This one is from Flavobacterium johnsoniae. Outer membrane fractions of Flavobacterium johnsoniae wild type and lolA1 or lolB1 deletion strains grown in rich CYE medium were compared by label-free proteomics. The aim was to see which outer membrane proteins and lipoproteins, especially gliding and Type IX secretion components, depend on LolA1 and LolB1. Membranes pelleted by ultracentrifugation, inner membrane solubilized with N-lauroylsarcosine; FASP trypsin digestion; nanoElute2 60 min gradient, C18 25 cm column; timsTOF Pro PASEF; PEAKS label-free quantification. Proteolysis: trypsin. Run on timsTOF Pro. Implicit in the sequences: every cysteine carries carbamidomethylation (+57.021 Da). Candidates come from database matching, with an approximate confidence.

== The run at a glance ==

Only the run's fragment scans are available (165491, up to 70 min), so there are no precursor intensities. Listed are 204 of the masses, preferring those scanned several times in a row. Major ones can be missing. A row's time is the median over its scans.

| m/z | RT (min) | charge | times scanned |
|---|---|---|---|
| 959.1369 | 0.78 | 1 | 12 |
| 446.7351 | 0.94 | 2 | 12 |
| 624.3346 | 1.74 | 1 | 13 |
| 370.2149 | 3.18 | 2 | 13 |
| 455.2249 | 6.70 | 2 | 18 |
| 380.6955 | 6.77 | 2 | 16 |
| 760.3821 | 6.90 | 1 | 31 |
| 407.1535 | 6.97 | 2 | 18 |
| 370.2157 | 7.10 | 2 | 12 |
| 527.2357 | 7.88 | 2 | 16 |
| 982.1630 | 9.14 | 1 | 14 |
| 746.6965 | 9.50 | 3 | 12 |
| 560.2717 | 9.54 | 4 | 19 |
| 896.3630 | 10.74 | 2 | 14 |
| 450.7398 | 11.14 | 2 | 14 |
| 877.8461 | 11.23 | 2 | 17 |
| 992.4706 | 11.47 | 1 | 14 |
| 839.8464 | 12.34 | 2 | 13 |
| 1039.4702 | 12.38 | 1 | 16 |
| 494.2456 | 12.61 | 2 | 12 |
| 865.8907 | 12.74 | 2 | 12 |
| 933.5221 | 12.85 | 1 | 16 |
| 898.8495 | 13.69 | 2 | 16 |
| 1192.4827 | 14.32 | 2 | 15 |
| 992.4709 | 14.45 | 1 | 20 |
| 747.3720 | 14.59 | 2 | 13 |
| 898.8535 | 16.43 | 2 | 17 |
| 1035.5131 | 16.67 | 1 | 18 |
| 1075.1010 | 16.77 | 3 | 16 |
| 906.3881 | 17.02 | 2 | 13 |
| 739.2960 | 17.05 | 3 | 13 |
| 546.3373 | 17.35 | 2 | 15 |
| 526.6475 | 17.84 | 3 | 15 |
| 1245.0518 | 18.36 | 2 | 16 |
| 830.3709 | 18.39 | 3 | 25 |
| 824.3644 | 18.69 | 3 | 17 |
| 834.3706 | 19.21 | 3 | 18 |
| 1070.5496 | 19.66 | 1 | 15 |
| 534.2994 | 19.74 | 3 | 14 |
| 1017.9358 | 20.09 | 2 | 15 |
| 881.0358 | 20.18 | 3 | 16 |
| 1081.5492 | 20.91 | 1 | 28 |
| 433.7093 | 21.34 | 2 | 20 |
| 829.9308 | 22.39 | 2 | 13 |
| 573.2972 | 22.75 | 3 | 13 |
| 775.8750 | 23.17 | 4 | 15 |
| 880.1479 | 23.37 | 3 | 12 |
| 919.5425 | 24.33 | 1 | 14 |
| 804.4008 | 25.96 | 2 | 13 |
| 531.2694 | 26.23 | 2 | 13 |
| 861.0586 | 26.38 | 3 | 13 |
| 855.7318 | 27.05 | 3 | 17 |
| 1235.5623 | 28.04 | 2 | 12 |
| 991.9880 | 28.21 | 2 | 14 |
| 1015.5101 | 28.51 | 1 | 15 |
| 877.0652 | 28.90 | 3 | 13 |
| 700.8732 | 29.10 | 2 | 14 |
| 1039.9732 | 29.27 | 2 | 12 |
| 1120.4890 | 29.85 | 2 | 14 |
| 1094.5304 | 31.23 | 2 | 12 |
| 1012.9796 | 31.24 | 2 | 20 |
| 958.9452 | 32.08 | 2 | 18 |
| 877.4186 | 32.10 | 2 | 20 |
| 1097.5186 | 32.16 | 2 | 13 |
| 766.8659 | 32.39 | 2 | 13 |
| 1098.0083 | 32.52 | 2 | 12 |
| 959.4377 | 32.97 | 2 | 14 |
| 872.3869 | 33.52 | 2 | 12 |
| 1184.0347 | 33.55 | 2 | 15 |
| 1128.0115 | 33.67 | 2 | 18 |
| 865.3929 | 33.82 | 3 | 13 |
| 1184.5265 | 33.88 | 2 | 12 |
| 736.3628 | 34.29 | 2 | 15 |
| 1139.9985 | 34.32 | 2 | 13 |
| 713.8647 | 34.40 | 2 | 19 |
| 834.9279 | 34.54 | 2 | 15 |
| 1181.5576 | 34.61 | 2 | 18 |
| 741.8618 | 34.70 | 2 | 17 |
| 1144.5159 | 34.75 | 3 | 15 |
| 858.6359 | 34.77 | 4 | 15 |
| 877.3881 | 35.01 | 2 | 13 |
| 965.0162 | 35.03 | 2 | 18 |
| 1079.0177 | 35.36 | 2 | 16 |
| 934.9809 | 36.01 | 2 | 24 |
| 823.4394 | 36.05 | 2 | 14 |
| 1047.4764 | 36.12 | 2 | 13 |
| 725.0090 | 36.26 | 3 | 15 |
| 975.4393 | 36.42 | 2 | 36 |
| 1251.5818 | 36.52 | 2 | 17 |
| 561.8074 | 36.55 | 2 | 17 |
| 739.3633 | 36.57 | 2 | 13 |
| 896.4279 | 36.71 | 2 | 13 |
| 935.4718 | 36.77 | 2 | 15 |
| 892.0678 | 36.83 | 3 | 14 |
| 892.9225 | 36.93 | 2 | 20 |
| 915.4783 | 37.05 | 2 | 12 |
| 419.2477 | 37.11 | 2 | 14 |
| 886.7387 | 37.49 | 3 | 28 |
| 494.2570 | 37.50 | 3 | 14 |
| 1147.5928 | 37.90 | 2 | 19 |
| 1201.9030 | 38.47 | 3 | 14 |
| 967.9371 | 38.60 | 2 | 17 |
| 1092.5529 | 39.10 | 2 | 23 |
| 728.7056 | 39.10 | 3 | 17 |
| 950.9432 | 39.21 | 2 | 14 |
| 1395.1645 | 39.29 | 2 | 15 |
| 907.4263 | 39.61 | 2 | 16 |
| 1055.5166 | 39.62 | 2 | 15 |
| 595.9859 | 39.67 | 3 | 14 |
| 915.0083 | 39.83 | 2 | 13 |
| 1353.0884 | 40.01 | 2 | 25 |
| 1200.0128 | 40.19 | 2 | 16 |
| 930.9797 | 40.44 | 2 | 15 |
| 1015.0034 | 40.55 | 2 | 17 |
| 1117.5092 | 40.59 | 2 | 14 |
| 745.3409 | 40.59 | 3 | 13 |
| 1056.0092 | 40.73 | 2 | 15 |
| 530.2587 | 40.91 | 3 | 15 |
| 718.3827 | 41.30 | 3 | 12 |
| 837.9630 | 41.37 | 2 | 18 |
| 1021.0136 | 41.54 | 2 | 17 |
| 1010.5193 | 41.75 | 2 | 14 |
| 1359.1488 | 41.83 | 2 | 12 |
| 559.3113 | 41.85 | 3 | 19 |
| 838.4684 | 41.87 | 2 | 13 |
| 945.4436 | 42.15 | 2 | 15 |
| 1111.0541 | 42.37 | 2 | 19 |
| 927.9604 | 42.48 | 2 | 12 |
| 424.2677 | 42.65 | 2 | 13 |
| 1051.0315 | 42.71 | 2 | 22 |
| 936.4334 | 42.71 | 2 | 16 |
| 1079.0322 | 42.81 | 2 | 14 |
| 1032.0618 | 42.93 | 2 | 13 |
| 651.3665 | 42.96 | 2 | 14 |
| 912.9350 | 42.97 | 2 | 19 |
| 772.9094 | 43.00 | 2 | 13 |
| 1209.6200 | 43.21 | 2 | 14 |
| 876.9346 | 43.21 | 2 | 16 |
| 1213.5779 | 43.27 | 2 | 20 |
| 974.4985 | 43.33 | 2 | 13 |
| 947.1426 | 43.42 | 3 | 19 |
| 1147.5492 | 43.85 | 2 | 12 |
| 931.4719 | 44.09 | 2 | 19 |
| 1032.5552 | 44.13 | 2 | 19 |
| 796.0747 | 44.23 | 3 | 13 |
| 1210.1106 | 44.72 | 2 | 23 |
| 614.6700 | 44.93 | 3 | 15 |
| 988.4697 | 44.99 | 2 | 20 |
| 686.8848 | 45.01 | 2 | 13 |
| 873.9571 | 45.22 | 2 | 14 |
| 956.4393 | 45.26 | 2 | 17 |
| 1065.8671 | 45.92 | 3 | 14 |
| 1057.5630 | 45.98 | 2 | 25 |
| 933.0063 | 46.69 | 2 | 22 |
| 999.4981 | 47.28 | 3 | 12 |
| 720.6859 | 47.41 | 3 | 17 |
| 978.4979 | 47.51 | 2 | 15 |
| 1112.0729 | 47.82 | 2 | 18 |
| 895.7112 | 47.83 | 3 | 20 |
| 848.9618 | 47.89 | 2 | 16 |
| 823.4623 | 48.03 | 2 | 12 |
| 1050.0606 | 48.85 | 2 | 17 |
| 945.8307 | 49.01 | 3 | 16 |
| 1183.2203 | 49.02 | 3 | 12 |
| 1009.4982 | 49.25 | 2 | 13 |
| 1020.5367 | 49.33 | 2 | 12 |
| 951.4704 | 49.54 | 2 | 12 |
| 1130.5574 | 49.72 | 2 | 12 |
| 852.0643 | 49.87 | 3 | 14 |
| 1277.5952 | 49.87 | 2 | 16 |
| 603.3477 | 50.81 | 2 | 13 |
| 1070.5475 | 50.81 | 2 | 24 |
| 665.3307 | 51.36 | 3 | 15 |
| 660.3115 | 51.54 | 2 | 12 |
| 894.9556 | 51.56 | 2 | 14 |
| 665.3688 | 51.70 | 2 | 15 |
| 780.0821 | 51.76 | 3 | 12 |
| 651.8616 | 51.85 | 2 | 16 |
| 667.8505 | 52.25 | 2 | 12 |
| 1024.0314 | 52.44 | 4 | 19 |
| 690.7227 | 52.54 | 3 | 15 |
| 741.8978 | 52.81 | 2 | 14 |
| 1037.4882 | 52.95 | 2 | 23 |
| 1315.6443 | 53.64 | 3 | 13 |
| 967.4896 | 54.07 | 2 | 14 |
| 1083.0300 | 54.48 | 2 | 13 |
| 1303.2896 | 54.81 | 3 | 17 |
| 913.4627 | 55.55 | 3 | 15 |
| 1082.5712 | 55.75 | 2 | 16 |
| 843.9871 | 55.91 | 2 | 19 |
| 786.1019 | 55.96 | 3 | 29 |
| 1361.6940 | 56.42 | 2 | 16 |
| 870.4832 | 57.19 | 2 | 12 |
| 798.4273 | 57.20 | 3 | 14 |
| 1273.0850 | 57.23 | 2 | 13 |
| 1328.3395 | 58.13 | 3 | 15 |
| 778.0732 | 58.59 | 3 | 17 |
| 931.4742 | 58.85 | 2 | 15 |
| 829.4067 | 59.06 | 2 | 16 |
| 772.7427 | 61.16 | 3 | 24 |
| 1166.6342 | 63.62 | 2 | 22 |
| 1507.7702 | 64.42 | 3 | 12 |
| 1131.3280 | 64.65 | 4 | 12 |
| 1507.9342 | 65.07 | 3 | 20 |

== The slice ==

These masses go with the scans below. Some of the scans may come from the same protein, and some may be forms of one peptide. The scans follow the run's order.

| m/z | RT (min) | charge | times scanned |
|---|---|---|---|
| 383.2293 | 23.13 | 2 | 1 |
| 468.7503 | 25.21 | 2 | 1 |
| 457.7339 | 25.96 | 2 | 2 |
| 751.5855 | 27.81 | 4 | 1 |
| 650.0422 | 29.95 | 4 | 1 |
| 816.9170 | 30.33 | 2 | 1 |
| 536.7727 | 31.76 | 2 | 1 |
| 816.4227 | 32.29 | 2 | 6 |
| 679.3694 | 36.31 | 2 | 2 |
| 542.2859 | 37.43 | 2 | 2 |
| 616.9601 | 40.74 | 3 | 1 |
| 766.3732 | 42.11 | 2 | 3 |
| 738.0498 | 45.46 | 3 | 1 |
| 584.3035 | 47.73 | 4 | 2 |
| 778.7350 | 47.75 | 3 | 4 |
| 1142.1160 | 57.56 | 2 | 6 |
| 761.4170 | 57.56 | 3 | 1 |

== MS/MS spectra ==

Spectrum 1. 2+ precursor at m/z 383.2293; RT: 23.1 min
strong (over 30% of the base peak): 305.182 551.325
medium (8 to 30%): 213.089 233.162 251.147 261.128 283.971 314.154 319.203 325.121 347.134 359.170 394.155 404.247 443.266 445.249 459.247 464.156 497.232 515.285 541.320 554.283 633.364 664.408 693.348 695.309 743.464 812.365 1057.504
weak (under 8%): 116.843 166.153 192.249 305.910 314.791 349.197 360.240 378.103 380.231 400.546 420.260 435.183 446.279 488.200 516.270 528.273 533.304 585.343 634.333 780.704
Likeliest peptide: TIFVTGK
Reliability: 95%
Source protein: Glutamine cyclotransferase (Fjoh_4569, A5FB48)
Peak labels: 305.18: y(3), 551.33: y(5), 664.41: y(6), 443.27: b(4)-H2O, 404.25: y(4), 533.30: y(5)-H2O

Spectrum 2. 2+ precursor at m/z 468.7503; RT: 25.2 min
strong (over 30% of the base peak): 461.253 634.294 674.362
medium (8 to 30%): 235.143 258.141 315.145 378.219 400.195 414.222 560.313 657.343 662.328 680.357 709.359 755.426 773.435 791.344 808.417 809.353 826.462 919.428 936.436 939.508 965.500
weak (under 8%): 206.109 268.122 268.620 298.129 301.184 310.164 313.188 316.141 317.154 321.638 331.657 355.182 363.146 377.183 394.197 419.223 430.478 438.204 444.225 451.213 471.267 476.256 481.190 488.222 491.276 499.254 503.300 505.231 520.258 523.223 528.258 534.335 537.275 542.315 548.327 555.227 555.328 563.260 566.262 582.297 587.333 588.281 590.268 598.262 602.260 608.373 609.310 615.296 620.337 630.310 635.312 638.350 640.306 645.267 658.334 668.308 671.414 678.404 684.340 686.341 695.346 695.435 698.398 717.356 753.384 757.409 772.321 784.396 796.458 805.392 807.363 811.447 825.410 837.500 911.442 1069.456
Likeliest peptide: YVNVWQK
Reliability: 98%
Source protein: Glutamine cyclotransferase (Fjoh_4569, A5FB48)
Peak labels: 674.36: y(5), 461.25: y(3), 773.44: y(6), 657.34: y(5)-NH3, 560.31: y(4), 662.33: b(5), 235.14: a(2), 258.14: y(2)-NH3, 444.23: y(3)-NH3, 377.18: b(3), 476.26: b(4), 528.26: internal NVWQ, 313.19: internal VNV

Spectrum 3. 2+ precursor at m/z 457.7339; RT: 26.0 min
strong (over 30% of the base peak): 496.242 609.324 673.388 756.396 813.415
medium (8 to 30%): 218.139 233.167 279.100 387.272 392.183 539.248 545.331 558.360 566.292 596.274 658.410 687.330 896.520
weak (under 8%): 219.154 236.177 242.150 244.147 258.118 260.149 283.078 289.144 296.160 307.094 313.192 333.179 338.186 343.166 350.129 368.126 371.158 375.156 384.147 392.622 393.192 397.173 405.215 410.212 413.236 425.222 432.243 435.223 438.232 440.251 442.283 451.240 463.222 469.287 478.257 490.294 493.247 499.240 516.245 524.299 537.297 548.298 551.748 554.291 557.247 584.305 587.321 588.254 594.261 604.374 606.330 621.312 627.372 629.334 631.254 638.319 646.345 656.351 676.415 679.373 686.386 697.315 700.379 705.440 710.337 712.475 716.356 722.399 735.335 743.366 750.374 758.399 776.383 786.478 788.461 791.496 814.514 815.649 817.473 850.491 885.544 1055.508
Likeliest peptide: TGFIYDAK
Reliability: 99%
Source protein: Glutamine cyclotransferase (Fjoh_4569, A5FB48)
Peak labels: 496.24: y(4), 609.32: y(5), 813.42: y(7), 756.40: y(6), 392.18: internal IYD, 539.25: internal FIYD, 333.18: y(3), 296.16: y(5)-H2O++, 697.32: b(6), 463.22: internal IYDA

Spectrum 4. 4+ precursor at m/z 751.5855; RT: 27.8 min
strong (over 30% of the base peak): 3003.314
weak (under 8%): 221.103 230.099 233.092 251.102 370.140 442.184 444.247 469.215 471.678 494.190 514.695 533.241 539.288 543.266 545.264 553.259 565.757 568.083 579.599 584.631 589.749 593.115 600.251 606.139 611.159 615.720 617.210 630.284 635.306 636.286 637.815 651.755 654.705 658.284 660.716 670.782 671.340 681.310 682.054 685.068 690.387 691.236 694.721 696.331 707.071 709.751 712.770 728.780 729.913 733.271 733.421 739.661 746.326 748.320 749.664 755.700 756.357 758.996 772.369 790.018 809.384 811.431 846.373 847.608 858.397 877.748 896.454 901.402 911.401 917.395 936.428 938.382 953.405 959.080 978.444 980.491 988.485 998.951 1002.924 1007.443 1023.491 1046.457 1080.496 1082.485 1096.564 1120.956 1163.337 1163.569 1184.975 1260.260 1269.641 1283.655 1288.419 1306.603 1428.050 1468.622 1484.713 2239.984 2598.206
Likeliest peptide: YDKDIEGWGMTHDDKYIYHSDGTEK
Reliability: 60%
Source protein: Glutamine cyclotransferase (Fjoh_4569, A5FB48), if the peptide is right
Peak labels: 3003.31: p, 2239.98: y(19), 790.02: b(19)+++, 636.29: y(6), 998.95: y(17)++, 1007.44: b(8), 1046.46: b(9)-H2O, 251.10: a(2), 589.75: b(10)-NH3++, 635.31: b(5)

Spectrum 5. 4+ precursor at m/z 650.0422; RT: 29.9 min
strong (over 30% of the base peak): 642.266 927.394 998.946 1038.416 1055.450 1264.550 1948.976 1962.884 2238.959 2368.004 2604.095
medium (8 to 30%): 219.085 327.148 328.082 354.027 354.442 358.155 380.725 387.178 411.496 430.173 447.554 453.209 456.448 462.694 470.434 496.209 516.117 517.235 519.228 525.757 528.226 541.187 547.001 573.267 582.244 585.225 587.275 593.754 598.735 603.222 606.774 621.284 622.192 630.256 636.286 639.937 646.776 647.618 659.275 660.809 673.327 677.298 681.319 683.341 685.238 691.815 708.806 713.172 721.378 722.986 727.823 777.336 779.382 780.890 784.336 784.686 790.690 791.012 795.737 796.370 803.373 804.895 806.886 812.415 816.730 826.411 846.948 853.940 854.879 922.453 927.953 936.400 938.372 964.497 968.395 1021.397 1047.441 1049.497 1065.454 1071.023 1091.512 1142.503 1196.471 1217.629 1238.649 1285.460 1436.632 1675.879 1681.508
Likeliest peptide: DIEGWGMTHDDKYIYHSDGTEK
Reliability: 90%
Source protein: Glutamine cyclotransferase (Fjoh_4569, A5FB48)
Peak labels: 998.95: y(17)++, 387.18: y(7)++, 358.16: b(3), 621.28: y(21)++++, 1049.50: y(9), 636.29: y(6), 447.55: y(11)+++, 777.34: y(13)-NH3++, 936.40: y(8), 606.77: y(10)++
Apparently also in the isolation window: NMQDMVEDYR, 2+, precursor 650.77. Ions: 453.21: y(3), 681.32: y(5), 927.39: y(7), 1055.45: y(8)

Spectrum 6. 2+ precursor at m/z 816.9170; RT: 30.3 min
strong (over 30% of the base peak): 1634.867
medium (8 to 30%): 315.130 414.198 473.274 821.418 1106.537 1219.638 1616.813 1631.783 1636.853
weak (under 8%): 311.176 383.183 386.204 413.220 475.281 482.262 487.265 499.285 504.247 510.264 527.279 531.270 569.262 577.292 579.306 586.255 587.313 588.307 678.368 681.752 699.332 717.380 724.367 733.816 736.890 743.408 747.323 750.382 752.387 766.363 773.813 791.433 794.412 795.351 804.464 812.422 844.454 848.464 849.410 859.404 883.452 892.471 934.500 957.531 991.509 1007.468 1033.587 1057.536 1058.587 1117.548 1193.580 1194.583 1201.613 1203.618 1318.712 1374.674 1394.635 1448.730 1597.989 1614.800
Likeliest peptide: NAEVLN[Deamidated]GIAYNPQTK
Reliability: 99%
Source protein: Glutamine cyclotransferase (Fjoh_4569, A5FB48)
Peak labels: 1219.64: y(11), 414.20: b(4), 1106.54: y(10), 315.13: b(3), 473.27: y(4), 821.42: y(7), 587.31: y(5), 527.28: b(5), 1318.71: y(12), 750.38: y(6), 883.45: b(9), 934.50: y(8), 510.26: b(5)-NH3, 699.33: b(7), 794.41: b(8)-H2O, 812.42: b(8), 499.29: a(5), 1201.61: y(11)-H2O, 991.51: y(9), 487.27: y(9)-H2O++, 724.37: y(13)++, 386.20: a(4)

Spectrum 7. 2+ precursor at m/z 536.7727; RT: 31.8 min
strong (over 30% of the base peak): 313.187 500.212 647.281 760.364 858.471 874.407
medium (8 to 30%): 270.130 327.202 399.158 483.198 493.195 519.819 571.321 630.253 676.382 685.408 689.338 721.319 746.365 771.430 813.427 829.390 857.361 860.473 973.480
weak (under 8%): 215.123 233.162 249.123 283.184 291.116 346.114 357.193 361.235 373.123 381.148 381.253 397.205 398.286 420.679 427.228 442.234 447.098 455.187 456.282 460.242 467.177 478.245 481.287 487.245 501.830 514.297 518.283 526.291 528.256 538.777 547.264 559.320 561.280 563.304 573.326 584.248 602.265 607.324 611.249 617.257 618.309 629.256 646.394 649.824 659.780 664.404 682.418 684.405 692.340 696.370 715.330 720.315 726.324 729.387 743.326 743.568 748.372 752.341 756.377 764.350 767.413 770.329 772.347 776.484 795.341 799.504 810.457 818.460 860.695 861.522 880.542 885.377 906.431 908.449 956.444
Likeliest peptide: no peptide assigned

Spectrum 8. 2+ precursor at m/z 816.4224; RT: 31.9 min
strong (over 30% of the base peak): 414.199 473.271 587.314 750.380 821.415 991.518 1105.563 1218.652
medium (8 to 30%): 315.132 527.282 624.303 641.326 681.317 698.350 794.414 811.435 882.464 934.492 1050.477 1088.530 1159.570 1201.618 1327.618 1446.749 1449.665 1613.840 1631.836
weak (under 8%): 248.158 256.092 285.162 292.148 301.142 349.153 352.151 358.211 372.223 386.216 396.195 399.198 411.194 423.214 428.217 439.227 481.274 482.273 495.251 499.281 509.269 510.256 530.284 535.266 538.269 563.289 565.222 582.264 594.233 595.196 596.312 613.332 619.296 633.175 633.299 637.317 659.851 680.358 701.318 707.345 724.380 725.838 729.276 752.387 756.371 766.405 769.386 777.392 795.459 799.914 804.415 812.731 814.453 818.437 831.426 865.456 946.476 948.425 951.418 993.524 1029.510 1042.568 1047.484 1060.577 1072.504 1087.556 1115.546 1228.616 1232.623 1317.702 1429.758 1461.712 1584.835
Against scan 6, this peptide measures about 0.99 Da lighter. Shared peaks include that scan's b(4), b(5), y(4), y(5), y(6), y(7), y(8) and y(9). Moved by the same mass: scan 6's b(7) to 698.35, b(8) to 811.44, b(9) to 882.46, y(10) to 1105.56, y(11) to 1218.65.
Likeliest peptide: NAEVLNGIAYNPQTK
Reliability: 99%
Source protein: Glutamine cyclotransferase (Fjoh_4569, A5FB48)
Peak labels: 821.42: y(7), 1105.56: y(10), 991.52: y(9), 473.27: y(4), 414.20: b(4), 750.38: y(6), 1218.65: y(11), 587.31: y(5), 315.13: b(3), 527.28: b(5), 698.35: b(7), 1631.84: p, 934.49: y(8), 811.44: b(8), 794.41: b(8)-NH3, 641.33: b(6), 882.46: b(9), 1446.75: y(13), 624.30: b(6)-NH3, 681.32: b(7)-NH3, 1159.57: b(11), 1201.62: y(11)-NH3, 1088.53: y(10)-NH3, 510.26: b(5)-NH3, 1429.76: y(13)-NH3, 396.20: b(4)-H2O, 1317.70: y(12), 865.46: b(9)-NH3, 1087.56: y(10)-H2O, 509.27: b(5)-H2O, 613.33: a(6), 248.16: y(2), 349.15: internal AYN, 358.21: y(3)-H2O

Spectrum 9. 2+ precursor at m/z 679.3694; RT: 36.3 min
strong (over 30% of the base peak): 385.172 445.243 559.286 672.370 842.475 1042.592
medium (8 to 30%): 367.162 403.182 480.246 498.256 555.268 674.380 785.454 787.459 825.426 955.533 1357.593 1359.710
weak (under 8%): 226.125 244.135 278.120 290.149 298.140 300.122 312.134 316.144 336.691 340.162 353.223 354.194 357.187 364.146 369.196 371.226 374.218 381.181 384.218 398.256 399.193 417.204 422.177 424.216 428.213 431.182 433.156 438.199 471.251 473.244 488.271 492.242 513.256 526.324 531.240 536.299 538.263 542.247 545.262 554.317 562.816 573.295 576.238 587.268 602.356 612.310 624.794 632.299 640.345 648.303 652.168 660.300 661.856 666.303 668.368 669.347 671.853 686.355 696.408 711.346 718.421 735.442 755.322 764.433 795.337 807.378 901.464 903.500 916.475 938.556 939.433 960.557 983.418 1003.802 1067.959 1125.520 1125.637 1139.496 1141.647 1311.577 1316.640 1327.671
Likeliest peptide: ESVSIGILNPNSK
Reliability: 99%
Source protein: Glutamine cyclotransferase (Fjoh_4569, A5FB48)
Peak labels: 842.48: y(8), 1042.59: y(10), 445.24: y(4), 559.29: y(5), 672.37: y(6), 385.17: b(4)-H2O, 403.18: b(4), 498.26: b(5)-H2O, 785.45: y(7), 1141.65: y(11), 298.14: b(3)-H2O, 668.37: b(7)-H2O, 573.30: b(6), 384.22: y(7)-H2O++, 428.21: y(4)-NH3, 336.69: y(6)++, 562.82: y(11)-NH3++

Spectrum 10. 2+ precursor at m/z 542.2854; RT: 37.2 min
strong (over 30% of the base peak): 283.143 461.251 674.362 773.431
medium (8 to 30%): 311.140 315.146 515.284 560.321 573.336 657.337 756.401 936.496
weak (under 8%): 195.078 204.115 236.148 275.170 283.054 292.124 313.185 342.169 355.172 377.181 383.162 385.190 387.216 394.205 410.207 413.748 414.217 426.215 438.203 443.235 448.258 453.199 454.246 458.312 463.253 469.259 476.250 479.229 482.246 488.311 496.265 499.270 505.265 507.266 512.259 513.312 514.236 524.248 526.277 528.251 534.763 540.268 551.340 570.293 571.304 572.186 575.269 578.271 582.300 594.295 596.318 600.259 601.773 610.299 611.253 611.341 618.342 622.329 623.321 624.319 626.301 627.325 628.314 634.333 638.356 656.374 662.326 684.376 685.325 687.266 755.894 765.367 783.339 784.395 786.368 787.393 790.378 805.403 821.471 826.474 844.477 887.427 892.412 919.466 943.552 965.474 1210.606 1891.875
Relative to scan 2, the neutral mass is about 147.07 Da heavier. The peaks in common include that scan's y(3), y(4), y(5) and y(6). Moved by the same mass: that scan's b(3) to 524.25 (b(4) here), b(4) to 623.32 (b(5) here).
Likeliest peptide: FYVNVWQK
Reliability: 99%
Source protein: Glutamine cyclotransferase (Fjoh_4569, A5FB48)
Peak labels: 773.43: y(6), 674.36: y(5), 461.25: y(3), 283.14: a(2), 936.50: y(7), 311.14: b(2), 560.32: y(4), 657.34: y(5)-NH3, 315.15: internal WQ, 756.40: y(6)-NH3, 313.19: internal VNV, 499.27: internal VNVW, 524.25: b(4), 410.21: b(3), 414.22: internal VWQ, 377.18: internal YVN, 476.25: internal YVNV, 919.47: y(7)-NH3, 623.32: b(5), 387.22: y(6)++, 275.17: y(2)

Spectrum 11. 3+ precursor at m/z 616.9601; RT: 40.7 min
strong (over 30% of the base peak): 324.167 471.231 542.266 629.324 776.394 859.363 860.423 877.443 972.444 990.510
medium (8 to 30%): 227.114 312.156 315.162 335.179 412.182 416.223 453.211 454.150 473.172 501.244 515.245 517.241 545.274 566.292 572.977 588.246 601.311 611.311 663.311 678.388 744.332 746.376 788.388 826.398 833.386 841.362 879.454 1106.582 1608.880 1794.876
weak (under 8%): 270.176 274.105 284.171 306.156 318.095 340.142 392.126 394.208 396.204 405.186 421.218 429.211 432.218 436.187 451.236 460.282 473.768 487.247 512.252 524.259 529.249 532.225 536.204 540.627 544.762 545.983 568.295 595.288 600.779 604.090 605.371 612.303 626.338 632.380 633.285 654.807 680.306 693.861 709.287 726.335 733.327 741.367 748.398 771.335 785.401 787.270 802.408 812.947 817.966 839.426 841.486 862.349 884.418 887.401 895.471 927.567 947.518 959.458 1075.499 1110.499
Likeliest peptide: KGENSLFTIDDSAFPAH
Reliability: 99%
Source protein: Glutamine cyclotransferase (Fjoh_4569, A5FB48)
Peak labels: 860.42: b(8)-NH3, 859.36: y(8), 776.39: b(7), 629.32: b(6), 542.27: y(5), 972.44: y(9), 471.23: y(4), 877.44: b(8), 324.17: y(3), 990.51: b(9), 744.33: y(7), 412.18: b(4)-NH3, 611.31: b(6)-H2O, 841.36: y(8)-H2O, 227.11: y(2), 315.16: b(3), 544.76: b(10)-NH3++, 487.25: b(9)-NH3++, 612.30: b(6)-NH3, 429.21: b(4), 748.40: a(7), 306.16: b(6)-H2O++, 318.10: internal DDS, 274.11: internal DSA

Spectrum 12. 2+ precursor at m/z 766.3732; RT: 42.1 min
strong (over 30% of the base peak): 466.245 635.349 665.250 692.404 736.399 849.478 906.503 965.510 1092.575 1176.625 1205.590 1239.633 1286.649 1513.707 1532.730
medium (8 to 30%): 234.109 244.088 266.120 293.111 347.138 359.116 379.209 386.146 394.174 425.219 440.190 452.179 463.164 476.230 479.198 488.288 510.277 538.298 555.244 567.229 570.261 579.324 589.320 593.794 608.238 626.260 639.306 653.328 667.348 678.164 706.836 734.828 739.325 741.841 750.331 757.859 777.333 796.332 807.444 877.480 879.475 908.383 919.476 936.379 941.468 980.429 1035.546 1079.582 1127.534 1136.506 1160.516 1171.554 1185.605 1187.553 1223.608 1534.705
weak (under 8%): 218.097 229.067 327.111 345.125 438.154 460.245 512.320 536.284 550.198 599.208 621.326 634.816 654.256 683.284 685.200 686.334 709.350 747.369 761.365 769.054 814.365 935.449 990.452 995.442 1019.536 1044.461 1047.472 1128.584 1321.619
Likeliest peptide: EYFGEGITFINNK
Reliability: 99%
Source protein: Glutamine cyclotransferase (Fjoh_4569, A5FB48)
Peak labels: 1239.63: y(11), 736.40: y(6), 906.50: y(8), 635.35: y(5), 1092.58: y(10), 849.48: y(7), 665.25: b(6)-H2O, 757.86: p-NH3++, 488.29: y(4), 479.20: b(4)-H2O, 1035.55: y(9), 293.11: b(2), 440.19: b(3), 608.24: b(5)-H2O, 1044.46: b(9)
Apparently also in the isolation window: NMTGYSANLISGFR, 2+, precursor 765.87. Ions: 347.14: b(3), 379.21: y(3), 579.32: y(5), 654.26: b(6), 692.40: y(6)

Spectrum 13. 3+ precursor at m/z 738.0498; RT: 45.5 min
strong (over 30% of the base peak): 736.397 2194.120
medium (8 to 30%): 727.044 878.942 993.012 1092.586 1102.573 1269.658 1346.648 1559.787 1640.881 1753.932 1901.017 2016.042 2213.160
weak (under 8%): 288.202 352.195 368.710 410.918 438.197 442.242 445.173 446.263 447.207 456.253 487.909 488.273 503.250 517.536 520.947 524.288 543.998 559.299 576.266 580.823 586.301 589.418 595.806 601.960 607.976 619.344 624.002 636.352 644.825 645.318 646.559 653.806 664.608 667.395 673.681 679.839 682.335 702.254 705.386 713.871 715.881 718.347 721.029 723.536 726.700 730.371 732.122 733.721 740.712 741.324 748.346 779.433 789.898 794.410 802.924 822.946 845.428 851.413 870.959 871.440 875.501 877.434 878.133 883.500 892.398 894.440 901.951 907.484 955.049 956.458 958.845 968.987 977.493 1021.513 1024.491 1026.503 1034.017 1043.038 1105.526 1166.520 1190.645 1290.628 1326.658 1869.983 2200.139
Likeliest peptide: QVDLPKEYFGEGITFINNK
Reliability: 90%
Source protein: Glutamine cyclotransferase (Fjoh_4569, A5FB48)
Peak labels: 736.40: y(6), 993.01: y(17)++, 1102.57: b(9)-H2O, 878.94: y(15)++, 1092.59: y(10), 1559.79: b(14)-H2O, 1346.65: b(12)-NH3, 645.32: b(11)-NH3++, 488.27: y(4), 456.25: b(4), 1869.98: y(16), 644.83: b(11)-H2O++, 368.71: y(6)++, 1024.49: b(18)-H2O++, 1034.02: y(18)-NH3++, 624.00: y(16)+++, 956.46: b(8)-NH3, 682.34: b(12)++, 730.37: b(13)-NH3++

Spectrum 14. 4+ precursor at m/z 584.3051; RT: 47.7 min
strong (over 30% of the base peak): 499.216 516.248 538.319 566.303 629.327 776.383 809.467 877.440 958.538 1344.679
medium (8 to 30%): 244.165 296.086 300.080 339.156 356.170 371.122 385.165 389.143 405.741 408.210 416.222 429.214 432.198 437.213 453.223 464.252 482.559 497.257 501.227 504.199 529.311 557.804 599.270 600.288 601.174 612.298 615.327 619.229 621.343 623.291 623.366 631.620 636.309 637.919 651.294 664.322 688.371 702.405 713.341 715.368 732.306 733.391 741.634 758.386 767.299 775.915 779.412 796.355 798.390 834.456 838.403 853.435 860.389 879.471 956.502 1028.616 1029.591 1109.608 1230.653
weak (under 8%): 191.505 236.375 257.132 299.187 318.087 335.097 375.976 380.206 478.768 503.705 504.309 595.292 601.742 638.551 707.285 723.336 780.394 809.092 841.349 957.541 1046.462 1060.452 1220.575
Compared with scan 11, this peptide measures about 485.33 Da heavier. Recurring here: scan 11's b(4), b(6), b(7) and b(8). Shifted by that mass: that scan's y(8) to 1344.68 (y(12) here).
Likeliest peptide: KGENSLFTIDDSAFPAHFLPK
Reliability: 99%
Source protein: Glutamine cyclotransferase (Fjoh_4569, A5FB48)
Peak labels: 629.33: b(6), 809.47: y(7), 877.44: b(8), 776.38: b(7), 516.25: b(5), 1344.68: y(12), 499.22: b(5)-NH3, 557.80: y(10)++, 853.44: y(15)++, 838.40: b(16)-H2O++, 615.33: y(11)++, 356.17: internal AHF, 612.30: b(6)-NH3, 664.32: y(12)-NH3++, 244.17: y(2), 453.22: internal FPAH, 429.21: b(4), 758.39: b(7)-H2O, 1220.58: b(11), 504.31: y(4), 478.77: y(8)++

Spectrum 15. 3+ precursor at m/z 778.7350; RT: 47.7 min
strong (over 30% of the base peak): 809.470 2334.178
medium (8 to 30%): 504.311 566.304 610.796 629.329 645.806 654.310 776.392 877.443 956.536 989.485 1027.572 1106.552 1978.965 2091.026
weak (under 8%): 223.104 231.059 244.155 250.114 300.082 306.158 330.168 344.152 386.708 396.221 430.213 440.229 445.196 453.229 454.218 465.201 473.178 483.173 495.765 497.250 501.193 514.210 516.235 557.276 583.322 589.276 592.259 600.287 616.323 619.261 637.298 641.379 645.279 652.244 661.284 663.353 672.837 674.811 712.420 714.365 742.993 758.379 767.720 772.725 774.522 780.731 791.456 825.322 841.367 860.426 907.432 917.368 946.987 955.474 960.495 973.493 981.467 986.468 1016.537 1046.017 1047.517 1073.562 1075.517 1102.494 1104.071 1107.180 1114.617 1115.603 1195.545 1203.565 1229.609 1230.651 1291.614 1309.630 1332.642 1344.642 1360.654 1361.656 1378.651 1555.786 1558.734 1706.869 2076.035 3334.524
The same neutral mass as scan 14, at another charge and at about the same time. Recurring here: that scan's b(5), b(6), b(7), b(8), y(4) and y(7).
Likeliest peptide: KGENSLFTIDDSAFPAHFLPK
Reliability: 99%
Source protein: Glutamine cyclotransferase (Fjoh_4569, A5FB48)
Peak labels: 2334.18: p, 809.47: y(7), 877.44: b(8), 2091.03: b(19), 956.54: y(8), 776.39: b(7), 629.33: b(6), 1027.57: y(9), 645.81: b(12)-NH3++, 989.49: b(18)++, 654.31: b(12)++, 504.31: y(4), 610.80: b(11)++, 641.38: y(5), 860.43: b(8)-NH3, 306.16: b(6)-H2O++, 453.23: internal FPAH, 772.73: p-H2O+++, 1229.61: y(11), 712.42: y(6), 1378.65: b(13), 445.20: internal TIDD, 1114.62: y(10), 758.38: b(7)-H2O, 330.17: internal TID, 1360.65: b(13)-H2O, 672.84: y(12)++, 973.49: b(9)-NH3, 430.21: b(8)-H2O++, 250.11: b(5)-NH3++, 1344.64: y(12), 1203.57: b(11)-NH3, 516.24: b(5), 495.77: b(9)++, 1046.02: b(19)++, 907.43: b(17)-NH3++

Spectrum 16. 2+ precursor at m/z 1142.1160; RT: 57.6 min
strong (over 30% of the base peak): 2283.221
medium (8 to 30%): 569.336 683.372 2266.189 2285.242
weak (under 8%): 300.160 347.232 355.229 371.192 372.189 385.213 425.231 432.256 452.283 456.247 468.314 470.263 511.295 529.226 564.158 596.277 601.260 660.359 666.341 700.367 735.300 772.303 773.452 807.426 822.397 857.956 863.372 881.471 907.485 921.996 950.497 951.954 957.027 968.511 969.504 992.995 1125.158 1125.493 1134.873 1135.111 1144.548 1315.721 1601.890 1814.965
Likeliest peptide: DAIAVVNPTSGSVEGILDLSGLR
Reliability: 90%
Source protein: Glutamine cyclotransferase (Fjoh_4569, A5FB48)
Peak labels: 2283.22: p, 569.34: b(6), 683.37: b(7), 773.45: y(7), 371.19: b(4), 432.26: y(4), 470.26: b(5), 666.34: b(7)-NH3, 957.03: y(19)++, 950.50: b(10)-H2O, 907.49: y(18)++, 660.36: y(6), 857.96: y(17)++, 968.51: b(10), 1315.72: y(13), 881.47: b(9), 300.16: b(3)

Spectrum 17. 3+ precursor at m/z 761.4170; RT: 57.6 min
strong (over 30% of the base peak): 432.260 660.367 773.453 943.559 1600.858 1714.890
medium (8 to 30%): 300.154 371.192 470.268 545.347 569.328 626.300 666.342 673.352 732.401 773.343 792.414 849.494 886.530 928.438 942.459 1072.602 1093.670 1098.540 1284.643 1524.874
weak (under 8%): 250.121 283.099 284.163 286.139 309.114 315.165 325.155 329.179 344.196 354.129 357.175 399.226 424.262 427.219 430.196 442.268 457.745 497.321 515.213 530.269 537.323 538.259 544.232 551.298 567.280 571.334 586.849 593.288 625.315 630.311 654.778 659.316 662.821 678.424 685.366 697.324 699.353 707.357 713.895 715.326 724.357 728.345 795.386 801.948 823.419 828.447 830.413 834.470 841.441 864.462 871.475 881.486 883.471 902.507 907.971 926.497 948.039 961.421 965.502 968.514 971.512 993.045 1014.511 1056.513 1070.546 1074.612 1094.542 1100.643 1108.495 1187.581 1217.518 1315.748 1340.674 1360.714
Likeliest peptide: DAIAIVN[Deamidated]PTSGAVEGILDLSGLR
Reliability: 70%
Alternative assignments: DAIAIVNPTSGAVEGILDLSGLR as its M+1 isotope, 20%
Source protein: a variant or close relative of Glutamine cyclotransferase (Fjoh_4569, A5FB48)
Peak labels (best match): 773.45: y(7), 660.37: y(6), 943.56: y(9), 432.26: y(4), 1072.60: y(10), 545.35: y(5), 371.19: b(4), 300.15: b(3), 886.53: y(8), 965.50: b(10)-H2O, 315.17: internal SGAV, 841.44: y(17)-H2O++, 357.18: internal GAVE, 685.37: y(14)-NH3++, 286.14: internal PTS, 399.23: internal AIVN[Deamidated], 1094.54: b(12)-NH3

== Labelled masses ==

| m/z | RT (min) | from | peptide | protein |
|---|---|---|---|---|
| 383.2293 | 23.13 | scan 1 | TIFVTGK | Glutamine cyclotransferase (A5FB48) |
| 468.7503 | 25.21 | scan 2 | YVNVWQK | Glutamine cyclotransferase (A5FB48) |
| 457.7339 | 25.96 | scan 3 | TGFIYDAK | Glutamine cyclotransferase (A5FB48) |
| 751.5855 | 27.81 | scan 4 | YDKDIEGWGMTHDDKYIYHSDGTEK (uncertain) | Glutamine cyclotransferase (A5FB48), if the peptide is right |
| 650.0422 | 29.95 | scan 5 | DIEGWGMTHDDKYIYHSDGTEK | Glutamine cyclotransferase (A5FB48) |
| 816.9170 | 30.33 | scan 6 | NAEVLN[Deamidated]GIAYNPQTK | Glutamine cyclotransferase (A5FB48) |
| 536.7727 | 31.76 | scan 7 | not assigned | - |
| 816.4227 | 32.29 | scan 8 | NAEVLNGIAYNPQTK | Glutamine cyclotransferase (A5FB48) |
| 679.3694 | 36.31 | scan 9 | ESVSIGILNPNSK | Glutamine cyclotransferase (A5FB48) |
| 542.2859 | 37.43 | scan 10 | FYVNVWQK | Glutamine cyclotransferase (A5FB48) |
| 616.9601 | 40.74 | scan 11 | KGENSLFTIDDSAFPAH | Glutamine cyclotransferase (A5FB48) |
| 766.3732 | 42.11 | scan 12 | EYFGEGITFINNK | Glutamine cyclotransferase (A5FB48) |
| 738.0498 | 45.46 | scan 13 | QVDLPKEYFGEGITFINNK | Glutamine cyclotransferase (A5FB48) |
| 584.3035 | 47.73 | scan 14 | KGENSLFTIDDSAFPAHFLPK | Glutamine cyclotransferase (A5FB48) |
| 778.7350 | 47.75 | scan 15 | KGENSLFTIDDSAFPAHFLPK | Glutamine cyclotransferase (A5FB48) |
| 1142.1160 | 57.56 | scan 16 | DAIAVVNPTSGSVEGILDLSGLR | Glutamine cyclotransferase (A5FB48) |
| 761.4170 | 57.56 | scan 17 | DAIAIVN[Deamidated]PTSGAVEGILDLSGLR (uncertain) | a variant or close relative of Glutamine cyclotransferase (A5FB48) |

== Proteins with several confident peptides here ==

- Scans 1, 2, 3, 5, 6, 8, 9, 10, 11, 12, 13, 14, 15, 16 and 17: 13 peptides of Glutamine cyclotransferase (Fjoh_4569, A5FB48) or of its close relatives. Scan 4 may belong here too.